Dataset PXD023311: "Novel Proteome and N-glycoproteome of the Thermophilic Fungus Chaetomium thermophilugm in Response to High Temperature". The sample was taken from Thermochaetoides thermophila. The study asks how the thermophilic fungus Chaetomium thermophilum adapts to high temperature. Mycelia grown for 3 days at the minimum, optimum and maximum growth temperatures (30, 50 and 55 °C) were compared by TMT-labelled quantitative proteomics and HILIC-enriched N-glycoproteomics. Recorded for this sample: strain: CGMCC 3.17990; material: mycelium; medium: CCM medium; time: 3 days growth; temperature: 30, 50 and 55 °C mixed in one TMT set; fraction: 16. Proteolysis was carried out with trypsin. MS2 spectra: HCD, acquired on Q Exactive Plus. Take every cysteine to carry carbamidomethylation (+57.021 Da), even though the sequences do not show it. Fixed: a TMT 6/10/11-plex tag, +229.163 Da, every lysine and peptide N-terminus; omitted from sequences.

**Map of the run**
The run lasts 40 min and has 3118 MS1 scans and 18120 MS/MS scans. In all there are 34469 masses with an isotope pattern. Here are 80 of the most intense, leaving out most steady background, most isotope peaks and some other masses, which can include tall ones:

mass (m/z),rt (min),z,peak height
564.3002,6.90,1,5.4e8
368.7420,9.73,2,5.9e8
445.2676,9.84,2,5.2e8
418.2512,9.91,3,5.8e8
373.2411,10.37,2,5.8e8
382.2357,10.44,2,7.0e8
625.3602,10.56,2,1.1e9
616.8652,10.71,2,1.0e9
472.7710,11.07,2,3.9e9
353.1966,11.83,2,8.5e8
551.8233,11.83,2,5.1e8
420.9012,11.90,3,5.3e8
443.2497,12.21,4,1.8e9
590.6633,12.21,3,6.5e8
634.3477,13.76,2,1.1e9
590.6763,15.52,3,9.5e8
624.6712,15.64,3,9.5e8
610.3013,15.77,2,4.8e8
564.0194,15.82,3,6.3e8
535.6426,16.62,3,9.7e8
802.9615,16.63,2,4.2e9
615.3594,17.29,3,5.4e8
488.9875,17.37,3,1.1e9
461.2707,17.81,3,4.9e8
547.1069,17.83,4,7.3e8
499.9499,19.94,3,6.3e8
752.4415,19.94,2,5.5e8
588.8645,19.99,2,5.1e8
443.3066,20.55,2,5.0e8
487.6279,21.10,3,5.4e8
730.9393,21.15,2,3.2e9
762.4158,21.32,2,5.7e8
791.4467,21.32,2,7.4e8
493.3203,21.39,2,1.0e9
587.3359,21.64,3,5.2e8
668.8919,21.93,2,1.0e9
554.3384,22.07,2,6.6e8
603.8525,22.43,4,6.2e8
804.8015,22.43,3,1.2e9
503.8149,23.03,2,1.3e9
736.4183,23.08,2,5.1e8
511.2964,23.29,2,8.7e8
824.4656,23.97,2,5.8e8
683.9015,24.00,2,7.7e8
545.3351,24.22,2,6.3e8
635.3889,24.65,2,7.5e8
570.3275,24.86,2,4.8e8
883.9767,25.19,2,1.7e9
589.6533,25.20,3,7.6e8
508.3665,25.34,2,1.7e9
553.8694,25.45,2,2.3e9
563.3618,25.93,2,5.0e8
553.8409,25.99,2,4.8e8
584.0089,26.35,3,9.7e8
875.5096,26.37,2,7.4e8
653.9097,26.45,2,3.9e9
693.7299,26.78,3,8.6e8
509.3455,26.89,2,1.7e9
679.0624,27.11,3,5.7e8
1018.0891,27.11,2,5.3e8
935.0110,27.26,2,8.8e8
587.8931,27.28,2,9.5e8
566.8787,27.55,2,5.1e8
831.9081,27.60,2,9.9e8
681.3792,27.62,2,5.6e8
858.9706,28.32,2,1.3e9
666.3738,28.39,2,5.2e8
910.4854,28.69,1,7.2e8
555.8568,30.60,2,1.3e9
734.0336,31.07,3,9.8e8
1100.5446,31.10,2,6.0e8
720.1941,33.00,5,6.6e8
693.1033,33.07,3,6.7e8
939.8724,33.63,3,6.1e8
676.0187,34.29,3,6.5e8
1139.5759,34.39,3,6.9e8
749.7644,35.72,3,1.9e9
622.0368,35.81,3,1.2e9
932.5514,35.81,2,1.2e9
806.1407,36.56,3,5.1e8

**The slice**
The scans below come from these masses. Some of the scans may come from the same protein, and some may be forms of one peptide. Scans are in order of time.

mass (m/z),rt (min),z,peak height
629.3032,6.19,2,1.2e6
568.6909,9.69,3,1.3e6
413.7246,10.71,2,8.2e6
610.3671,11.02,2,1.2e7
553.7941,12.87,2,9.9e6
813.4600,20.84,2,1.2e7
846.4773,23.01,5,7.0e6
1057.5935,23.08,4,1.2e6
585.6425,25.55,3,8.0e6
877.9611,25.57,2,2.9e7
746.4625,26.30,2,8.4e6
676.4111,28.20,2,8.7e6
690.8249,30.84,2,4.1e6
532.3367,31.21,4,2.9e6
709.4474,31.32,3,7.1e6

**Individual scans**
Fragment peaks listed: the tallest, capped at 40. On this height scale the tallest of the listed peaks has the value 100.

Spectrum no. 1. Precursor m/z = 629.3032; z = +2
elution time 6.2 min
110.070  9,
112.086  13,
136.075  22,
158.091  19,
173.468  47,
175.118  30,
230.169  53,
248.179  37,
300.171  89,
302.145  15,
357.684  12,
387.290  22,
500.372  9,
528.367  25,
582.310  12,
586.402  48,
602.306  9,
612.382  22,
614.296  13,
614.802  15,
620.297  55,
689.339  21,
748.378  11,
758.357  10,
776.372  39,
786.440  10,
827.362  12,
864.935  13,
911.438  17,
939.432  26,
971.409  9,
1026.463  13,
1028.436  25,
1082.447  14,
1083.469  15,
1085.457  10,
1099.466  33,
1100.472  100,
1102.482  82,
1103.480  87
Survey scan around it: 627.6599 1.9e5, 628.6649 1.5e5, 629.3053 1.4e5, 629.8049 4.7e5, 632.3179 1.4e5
Putative peptide: GGSGGGSSYSGR [0.99]
Interpreted peaks: y1 175.118; y9 827.362; y11 971.409; b6 602.306; b7 689.339; b8 776.372; b9 939.432; b10 1026.463; y1-NH3 158.091; y3-NH3 302.145; b8-H2O 758.357; a8 748.378; a9 911.438; precursor-H2O^2 620.297; imm(R-NH3) 112.086; imm(Y) 136.075; intact tag 230.169

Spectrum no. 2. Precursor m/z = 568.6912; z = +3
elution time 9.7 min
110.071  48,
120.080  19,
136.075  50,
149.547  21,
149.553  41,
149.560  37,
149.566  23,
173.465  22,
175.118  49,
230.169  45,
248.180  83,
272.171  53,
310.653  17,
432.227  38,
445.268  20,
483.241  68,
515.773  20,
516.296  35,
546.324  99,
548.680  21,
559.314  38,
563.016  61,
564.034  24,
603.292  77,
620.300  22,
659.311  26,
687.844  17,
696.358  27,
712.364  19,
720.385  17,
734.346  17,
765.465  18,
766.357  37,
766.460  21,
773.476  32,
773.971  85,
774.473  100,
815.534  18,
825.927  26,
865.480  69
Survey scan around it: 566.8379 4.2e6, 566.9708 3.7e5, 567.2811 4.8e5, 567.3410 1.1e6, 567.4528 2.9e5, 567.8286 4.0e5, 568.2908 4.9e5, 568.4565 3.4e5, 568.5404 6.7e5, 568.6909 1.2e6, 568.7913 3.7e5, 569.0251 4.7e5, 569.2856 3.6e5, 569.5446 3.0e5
Putative peptide: KVEEEVKR [0.90]
Interpreted peaks: y1 175.118; y5^2 445.268; y7^2 559.314; b3 815.534; b7^2 765.465; precursor-NH3^3 563.016; intact tag 230.169

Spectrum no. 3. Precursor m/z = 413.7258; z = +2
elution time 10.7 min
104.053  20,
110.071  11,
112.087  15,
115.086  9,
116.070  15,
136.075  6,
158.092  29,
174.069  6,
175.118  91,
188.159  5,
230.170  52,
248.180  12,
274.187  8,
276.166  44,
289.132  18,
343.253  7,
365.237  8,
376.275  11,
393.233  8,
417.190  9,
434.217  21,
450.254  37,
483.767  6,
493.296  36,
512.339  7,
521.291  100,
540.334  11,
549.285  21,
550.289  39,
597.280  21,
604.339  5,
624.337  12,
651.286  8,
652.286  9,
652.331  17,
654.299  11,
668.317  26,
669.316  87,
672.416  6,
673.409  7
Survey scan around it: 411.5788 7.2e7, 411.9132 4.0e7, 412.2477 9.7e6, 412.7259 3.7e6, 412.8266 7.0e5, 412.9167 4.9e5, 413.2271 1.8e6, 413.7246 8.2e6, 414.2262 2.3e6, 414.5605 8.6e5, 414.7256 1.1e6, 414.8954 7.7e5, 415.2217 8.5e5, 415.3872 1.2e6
Putative peptide: no reliable match

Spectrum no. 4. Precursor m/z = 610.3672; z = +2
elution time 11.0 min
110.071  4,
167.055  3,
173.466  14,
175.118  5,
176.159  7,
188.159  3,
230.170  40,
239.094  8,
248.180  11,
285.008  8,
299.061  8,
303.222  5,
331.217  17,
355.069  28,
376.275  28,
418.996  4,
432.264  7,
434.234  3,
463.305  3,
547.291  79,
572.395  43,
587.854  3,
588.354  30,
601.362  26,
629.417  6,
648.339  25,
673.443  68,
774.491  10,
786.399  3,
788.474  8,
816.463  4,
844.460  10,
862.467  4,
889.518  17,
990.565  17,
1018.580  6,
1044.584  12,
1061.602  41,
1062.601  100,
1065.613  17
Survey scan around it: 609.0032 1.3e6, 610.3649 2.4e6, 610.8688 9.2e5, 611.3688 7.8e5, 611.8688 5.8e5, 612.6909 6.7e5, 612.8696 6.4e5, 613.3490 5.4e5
Putative peptide: TTDTPVK [0.98]
Interpreted peaks: y1 376.275; y3 572.395; y4 673.443; y5 788.474; y6 889.518; b1 331.217; b2 432.264; b3 547.291; b4 648.339; b6 844.460; a1 303.222; a6 816.463; precursor-H2O^2 601.362; intact tag 230.170

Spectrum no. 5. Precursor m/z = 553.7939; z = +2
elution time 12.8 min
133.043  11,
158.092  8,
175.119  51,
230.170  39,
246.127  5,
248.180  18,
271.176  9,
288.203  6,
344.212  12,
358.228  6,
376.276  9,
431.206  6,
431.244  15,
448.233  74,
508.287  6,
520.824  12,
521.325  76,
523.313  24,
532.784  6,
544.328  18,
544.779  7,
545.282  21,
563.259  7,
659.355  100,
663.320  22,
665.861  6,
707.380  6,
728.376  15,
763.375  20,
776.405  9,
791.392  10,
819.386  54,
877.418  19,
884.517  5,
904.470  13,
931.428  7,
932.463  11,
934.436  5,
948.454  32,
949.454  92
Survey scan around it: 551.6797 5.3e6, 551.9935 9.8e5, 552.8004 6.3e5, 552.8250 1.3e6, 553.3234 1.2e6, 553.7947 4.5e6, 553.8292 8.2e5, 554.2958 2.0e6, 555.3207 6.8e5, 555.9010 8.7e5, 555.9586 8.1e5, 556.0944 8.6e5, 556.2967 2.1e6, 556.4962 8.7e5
Putative peptide: NSIDCIR [0.99]
Interpreted peaks: y1 175.119; y2 288.203; y3 448.233; y4 563.259; y6 763.375; b1 344.212; b2 431.244; b3 544.328; b4 659.355; b5 819.386; b6 932.463; y1-NH3 158.092; y2-NH3 271.176; y3-NH3 431.206; a5 791.392; a6 904.470; precursor-NH3^2 545.282; imm(C(cam)) 133.043; intact tag 230.170

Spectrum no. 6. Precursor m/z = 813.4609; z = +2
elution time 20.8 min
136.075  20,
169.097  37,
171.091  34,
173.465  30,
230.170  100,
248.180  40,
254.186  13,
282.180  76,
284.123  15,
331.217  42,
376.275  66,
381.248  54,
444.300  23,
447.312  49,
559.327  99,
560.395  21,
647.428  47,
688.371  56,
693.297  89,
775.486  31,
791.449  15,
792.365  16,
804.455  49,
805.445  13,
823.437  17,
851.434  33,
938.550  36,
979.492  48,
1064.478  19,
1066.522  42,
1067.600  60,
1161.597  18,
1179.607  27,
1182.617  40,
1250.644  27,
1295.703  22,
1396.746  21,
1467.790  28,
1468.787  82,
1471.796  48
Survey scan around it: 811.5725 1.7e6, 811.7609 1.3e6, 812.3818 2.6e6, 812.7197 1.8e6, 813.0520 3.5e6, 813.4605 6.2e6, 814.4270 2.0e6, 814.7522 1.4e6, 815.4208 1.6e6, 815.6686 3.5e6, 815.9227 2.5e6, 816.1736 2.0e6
Putative peptide: TIDEYQSLAK [0.99]
Interpreted peaks: y1 376.275; y2 447.312; y3 560.395; y4 647.428; y5 775.486; y6 938.550; y7 1067.600; y8 1182.617; y9 1295.703; b1 331.217; b2 444.300; b3 559.327; b4 688.371; b5 851.434; b6 979.492; b7 1066.522; b8 1179.607; b9 1250.644; b8-H2O 1161.597; a5 823.437; precursor-H2O^2 804.455; imm(Y) 136.075; intact tag 230.170

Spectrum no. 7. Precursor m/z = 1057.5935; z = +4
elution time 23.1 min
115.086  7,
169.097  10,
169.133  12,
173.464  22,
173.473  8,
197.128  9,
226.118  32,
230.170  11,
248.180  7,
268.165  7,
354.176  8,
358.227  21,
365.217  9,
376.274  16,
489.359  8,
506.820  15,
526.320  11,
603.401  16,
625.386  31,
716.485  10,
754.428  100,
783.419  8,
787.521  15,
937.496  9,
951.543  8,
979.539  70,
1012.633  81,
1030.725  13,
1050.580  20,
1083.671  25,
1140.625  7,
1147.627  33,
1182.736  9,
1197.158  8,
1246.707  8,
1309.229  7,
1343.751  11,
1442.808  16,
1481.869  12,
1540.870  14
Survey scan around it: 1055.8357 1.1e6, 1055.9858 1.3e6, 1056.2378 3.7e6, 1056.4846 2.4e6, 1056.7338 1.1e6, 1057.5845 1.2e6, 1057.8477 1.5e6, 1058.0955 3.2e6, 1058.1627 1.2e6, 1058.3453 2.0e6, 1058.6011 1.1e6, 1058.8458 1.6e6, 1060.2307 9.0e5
Putative peptide: QPAVEPQPAPVPVAPAVHHQIPQQPMAVAPQALNLK [0.99]
Interpreted peaks: y1 376.274; y2 489.359; y3 603.401; y4 716.485; y5 787.521; y7 1012.633; y7^2 506.820; y8 1083.671; y9 1182.736; y12 1481.869; y22^2 1309.229; y25^2 1442.808; y27^2 1540.870; b1 358.227; b3 526.320; b4 625.386; b5 754.428; b7 979.539; b9 1147.627; b11 1343.751; b20^2 1140.625; b21^2 1197.158; a7 951.543; PA internal 169.097; PV-CO internal 169.133; PV internal 197.128; PQ internal 226.118; PAV internal 268.165; PQQ internal 354.176; PAPV internal 365.217; intact tag 230.170

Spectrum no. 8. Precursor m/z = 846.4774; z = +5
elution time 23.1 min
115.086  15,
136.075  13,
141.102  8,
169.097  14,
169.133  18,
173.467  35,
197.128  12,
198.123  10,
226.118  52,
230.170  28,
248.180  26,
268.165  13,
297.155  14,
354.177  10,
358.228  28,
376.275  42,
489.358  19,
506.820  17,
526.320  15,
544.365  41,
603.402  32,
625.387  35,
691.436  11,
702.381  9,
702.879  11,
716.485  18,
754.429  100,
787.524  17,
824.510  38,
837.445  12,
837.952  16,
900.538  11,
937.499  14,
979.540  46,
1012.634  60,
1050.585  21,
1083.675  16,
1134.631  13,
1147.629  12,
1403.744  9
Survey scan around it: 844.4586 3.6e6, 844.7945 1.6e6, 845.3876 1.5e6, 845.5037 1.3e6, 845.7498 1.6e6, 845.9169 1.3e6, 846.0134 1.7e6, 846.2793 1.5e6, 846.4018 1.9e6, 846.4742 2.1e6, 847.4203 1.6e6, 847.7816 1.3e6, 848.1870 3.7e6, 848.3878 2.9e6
Putative peptide: QPAVEPQPAPVPVAPAVHHQIPQQPMAVAPQALNLK with an M+1 precursor [0.85]
Interpreted peaks: y1 376.275; y2 489.358; y3 603.402; y4 716.485; y5 787.524; y7 1012.634; y7^2 506.820; y8 1083.675; b1 358.228; b3 526.320; b4 625.387; b5 754.429; b7 979.540; b9 1147.629; PA-CO internal 141.102; PA internal 169.097; PV-CO internal 169.133; PV internal 197.128; PQ-CO internal 198.123; PQ internal 226.118; PAV internal 268.165; QPA internal 297.155; PQQ internal 354.177; intact tag 230.170

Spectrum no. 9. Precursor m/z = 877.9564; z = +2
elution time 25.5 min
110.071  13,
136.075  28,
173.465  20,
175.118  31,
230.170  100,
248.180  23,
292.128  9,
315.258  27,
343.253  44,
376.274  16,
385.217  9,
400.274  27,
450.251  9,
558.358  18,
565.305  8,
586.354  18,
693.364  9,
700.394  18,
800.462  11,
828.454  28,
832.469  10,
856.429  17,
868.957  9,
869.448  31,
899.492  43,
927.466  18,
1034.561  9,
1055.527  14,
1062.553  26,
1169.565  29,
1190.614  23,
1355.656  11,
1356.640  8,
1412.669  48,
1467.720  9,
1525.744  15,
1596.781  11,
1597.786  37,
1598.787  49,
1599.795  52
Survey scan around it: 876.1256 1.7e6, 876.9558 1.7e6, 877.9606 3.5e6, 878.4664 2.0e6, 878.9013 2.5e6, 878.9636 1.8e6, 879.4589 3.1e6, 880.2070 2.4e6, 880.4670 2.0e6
Putative peptide: LGWNQAYQYNLR [0.99]
Interpreted peaks: y1 175.118; y4 565.305; y5 693.364; y6 856.429; y7 927.466; y8 1055.527; y9 1169.565; y10 1355.656; y11 1412.669; b1 343.253; b2 400.274; b3 586.354; b4 700.394; b5 828.454; b6 899.492; b7 1062.553; b8 1190.614; b10 1467.720; y3-NH3 385.217; a1 315.258; a3 558.358; a5 800.462; a7 1034.561; precursor-H2O^2 868.957; precursor-NH3^2 869.448; YQ internal 292.128; imm(Y) 136.075; intact tag 230.170

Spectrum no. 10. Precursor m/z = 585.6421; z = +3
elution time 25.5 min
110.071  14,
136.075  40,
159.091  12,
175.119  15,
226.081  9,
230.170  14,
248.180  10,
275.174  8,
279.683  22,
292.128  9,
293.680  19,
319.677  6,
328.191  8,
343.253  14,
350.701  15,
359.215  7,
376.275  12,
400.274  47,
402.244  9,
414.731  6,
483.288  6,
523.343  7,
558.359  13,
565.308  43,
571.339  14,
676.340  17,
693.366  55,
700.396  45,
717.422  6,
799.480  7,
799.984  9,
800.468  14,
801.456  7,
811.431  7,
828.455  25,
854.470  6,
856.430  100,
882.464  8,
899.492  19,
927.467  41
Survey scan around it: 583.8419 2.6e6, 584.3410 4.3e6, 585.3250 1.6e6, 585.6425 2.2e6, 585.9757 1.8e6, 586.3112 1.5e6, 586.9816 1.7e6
Same neutral mass as scan 9, at another charge and at about the same time. Shared peaks include scan 9's b4, b5, b6, y1, y4, y5, y6 and y7.
Putative peptide: LGWNQAYQYNLR [0.99]
Interpreted peaks: y1 175.119; y3 402.244; y4 565.308; y5 693.366; y6 856.430; y7 927.467; b1 343.253; b2 400.274; b4 700.396; b5 828.455; b6 899.492; y5-NH3 676.340; b5-NH3 811.431; b6-NH3 882.464; a3 558.359; YQ internal 292.128; imm(Y) 136.075; imm(W) 159.091; intact tag 230.170

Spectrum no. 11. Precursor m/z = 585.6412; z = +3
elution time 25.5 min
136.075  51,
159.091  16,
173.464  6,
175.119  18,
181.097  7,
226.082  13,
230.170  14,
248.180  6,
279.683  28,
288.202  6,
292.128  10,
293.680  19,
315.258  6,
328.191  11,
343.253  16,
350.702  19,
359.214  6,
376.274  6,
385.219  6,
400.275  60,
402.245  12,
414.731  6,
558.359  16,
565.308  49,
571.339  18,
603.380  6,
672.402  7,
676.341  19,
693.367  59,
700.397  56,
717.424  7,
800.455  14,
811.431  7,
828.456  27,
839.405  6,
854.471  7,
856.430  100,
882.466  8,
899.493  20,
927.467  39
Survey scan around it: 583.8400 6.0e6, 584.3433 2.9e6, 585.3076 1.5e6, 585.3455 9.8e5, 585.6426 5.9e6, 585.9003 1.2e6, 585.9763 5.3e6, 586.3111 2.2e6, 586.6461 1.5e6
The same precursor as scan 10 and at about the same time. Recurring here: scan 10's b5, b6, y1, y3, y4, y5, y6 and y7.
Putative peptide: LGWNQAYQYNLR [0.99]
Interpreted peaks: y1 175.119; y2 288.202; y3 402.245; y4 565.308; y5 693.367; y6 856.430; y7 927.467; b1 343.253; b2 400.275; b4 700.397; b5 828.456; b6 899.493; y3-NH3 385.219; y5-NH3 676.341; y6-NH3 839.405; b5-NH3 811.431; b6-NH3 882.466; a1 315.258; a3 558.359; a4 672.402; a5 800.455; YQ internal 292.128; imm(Y) 136.075; imm(W) 159.091; intact tag 230.170

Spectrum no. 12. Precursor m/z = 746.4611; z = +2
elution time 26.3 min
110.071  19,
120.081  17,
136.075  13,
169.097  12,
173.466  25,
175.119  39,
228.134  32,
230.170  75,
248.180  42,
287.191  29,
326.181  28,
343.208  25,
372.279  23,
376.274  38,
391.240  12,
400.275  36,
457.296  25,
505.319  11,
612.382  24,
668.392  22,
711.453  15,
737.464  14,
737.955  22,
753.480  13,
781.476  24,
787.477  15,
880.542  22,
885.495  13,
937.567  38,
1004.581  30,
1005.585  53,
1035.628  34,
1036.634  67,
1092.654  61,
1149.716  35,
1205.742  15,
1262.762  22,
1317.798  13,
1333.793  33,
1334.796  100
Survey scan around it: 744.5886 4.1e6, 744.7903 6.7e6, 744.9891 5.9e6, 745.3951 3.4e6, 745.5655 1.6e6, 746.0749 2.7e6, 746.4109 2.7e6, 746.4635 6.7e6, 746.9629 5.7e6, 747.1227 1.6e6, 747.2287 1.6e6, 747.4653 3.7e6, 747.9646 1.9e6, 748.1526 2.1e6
Putative peptide: GLGPNLVGVIPAR [0.99]
Interpreted peaks: y1 175.119; y3 343.208; y6 612.382; y7 711.453; y10 1035.628; y11 1092.654; y12 1205.742; b1 287.191; b2 400.275; b3 457.296; b5 668.392; b6 781.476; b7 880.542; b8 937.567; b9 1036.634; b10 1149.716; b12 1317.798; y3-NH3 326.181; a2 372.279; a6 753.480; precursor-H2O^2 737.464; precursor-NH3^2 737.955; PA internal 169.097; NL internal 228.134; intact tag 230.170

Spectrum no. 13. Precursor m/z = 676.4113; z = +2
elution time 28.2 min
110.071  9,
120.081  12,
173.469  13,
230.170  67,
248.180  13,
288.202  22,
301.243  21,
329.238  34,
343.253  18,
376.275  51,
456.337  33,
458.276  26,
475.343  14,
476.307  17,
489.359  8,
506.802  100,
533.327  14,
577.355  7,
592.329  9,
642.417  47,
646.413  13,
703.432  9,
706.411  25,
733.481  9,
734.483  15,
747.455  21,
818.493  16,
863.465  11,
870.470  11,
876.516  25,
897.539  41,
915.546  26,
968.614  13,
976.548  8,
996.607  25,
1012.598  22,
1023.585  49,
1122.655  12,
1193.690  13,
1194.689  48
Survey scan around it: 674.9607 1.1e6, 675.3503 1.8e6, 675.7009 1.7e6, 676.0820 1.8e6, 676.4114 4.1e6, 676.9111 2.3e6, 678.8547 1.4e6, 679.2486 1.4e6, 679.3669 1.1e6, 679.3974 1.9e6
Putative peptide: VFGLGCIK [0.99]
Interpreted peaks: y1 376.275; y2 489.359; y4 706.411; y6 876.516; y7 1023.585; b1 329.238; b2 476.307; b3 533.327; b4 646.413; b5 703.432; b6 863.465; b7 976.548; a1 301.243; imm(F) 120.081; intact tag 230.170

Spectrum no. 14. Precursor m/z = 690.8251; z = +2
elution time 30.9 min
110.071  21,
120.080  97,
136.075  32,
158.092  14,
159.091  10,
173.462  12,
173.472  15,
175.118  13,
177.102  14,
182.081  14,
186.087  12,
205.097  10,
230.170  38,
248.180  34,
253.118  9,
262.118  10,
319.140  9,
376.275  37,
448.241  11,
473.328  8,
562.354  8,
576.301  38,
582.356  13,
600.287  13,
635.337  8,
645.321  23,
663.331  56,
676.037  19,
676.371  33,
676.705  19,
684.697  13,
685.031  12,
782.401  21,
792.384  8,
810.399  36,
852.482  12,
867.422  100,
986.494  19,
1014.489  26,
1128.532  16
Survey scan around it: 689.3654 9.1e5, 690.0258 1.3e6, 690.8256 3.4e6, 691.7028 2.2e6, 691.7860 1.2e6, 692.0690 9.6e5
Putative peptide: unknown

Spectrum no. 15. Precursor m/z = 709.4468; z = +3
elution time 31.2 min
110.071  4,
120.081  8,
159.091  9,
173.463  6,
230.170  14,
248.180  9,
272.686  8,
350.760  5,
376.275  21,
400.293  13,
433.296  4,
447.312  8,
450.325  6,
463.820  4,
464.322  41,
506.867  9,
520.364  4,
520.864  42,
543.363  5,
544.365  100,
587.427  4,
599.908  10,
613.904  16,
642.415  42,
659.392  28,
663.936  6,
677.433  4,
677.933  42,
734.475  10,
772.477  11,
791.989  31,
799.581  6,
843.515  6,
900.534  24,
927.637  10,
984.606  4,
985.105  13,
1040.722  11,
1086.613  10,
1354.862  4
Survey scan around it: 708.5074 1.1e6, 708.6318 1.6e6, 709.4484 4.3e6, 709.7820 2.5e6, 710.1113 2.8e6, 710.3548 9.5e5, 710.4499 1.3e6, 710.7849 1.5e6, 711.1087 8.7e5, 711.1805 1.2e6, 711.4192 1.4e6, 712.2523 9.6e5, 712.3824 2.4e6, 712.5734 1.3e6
Putative peptide: KLVQLWGAIDPAK [0.99]
Interpreted peaks: y1 376.275; y2 447.312; y3 544.365; y3^2 272.686; y4 659.392; y5 772.477; y6 843.515; y7 900.534; y8 1086.613; b1 587.427; b2^2 350.760; b3 799.581; b3^2 400.293; b4 927.637; b4^2 464.322; b5 1040.722; b5^2 520.864; b6^2 613.904; b7^2 642.415; b8 1354.862; b8^2 677.933; b9^2 734.475; b10^2 791.989; imm(W) 159.091; intact tag 230.170

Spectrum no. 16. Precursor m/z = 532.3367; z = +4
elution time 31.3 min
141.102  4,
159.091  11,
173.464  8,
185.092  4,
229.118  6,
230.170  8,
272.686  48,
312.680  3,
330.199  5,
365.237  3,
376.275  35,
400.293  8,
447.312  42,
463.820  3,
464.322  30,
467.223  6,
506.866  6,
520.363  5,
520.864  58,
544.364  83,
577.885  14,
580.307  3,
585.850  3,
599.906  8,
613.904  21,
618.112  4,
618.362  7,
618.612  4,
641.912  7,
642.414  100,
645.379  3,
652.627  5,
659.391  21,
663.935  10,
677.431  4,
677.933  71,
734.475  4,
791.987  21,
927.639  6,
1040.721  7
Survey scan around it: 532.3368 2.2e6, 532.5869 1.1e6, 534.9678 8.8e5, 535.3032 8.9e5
The same neutral mass as scan 15, at another charge and at about the same time. Shared peaks include scan 15's b8^2, b9^2, b10^2, y1, y2, y3, y3^2 and y4.
Putative peptide: KLVQLWGAIDPAK [0.99]
Interpreted peaks: y1 376.275; y2 447.312; y3 544.364; y3^2 272.686; y4 659.391; y4^2 330.199; b3^2 400.293; b4 927.639; b4^2 464.322; b5 1040.721; b5^2 520.864; b6^2 613.904; b7^2 642.414; b8^2 677.933; b9^2 734.475; b10^2 791.987; ID internal 229.118; imm(W) 159.091; intact tag 230.170

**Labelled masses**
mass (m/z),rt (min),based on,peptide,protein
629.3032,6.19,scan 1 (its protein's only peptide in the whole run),GGSGGGSSYSGR,U1 small nuclear ribonucleoprotein 70 kDa-like protein (G0S615) (rests on one peptide)
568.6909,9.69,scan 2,KVEEEVKR,DNA damage-binding protein 1 (G0S7D9)
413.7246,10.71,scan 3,not assigned,-
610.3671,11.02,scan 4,TTDTPVK,Uncharacterized protein (G0SEX8)
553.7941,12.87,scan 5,NSIDCIR,Mitochondrial carrier protein rim2-like protein (G0S0X4)
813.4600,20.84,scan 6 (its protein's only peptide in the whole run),TIDEYQSLAK,Copper homeostasis protein cutC homolog (G0SG37) (rests on one peptide)
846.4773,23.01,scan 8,QPAVEPQPAPVPVAPAVHHQIPQQPMAVAPQALNLK with an M+1 precursor,Putative high mobility group protein (G0SF24)
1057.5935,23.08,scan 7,QPAVEPQPAPVPVAPAVHHQIPQQPMAVAPQALNLK,Putative high mobility group protein (G0SF24)
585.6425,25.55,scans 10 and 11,LGWNQAYQYNLR,Putative high mobility group protein (G0SF24)
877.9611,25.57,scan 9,LGWNQAYQYNLR,Putative high mobility group protein (G0SF24)
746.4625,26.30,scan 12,GLGPNLVGVIPAR,Mitochondrial carrier protein rim2-like protein (G0S0X4)
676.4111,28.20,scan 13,VFGLGCIK,DNA damage-binding protein 1 (G0S7D9)
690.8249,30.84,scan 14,not assigned,-
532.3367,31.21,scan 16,KLVQLWGAIDPAK,Uncharacterized protein (G0SEX8)
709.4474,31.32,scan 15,KLVQLWGAIDPAK,Uncharacterized protein (G0SEX8)

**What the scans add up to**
- Scans 2 and 13: 2 peptides of DNA damage-binding protein 1 (CTHT_0036510, G0S7D9, Chaetomium thermophilum). These scans cover residues 177-184 and 715-722 of its 1100 residues.
- Scans 4, 15 and 16: 2 peptides of Uncharacterized protein (CTHT_0060070, G0SEX8, Chaetomium thermophilum). These scans cover residues 273-279 and 283-295 of its 339 residues.
- Scans 5 and 12: 2 peptides of Mitochondrial carrier protein rim2-like protein (CTHT_0011570, G0S0X4, Chaetomium thermophilum). These scans cover residues 136-148 and 222-228 of its 382 residues.
- Scans 7, 8, 9, 10 and 11: 2 peptides of Putative high mobility group protein (CTHT_0060550, G0SF24, Chaetomium thermophilum). These scans cover residues 9-44 and 185-196 of its 362 residues.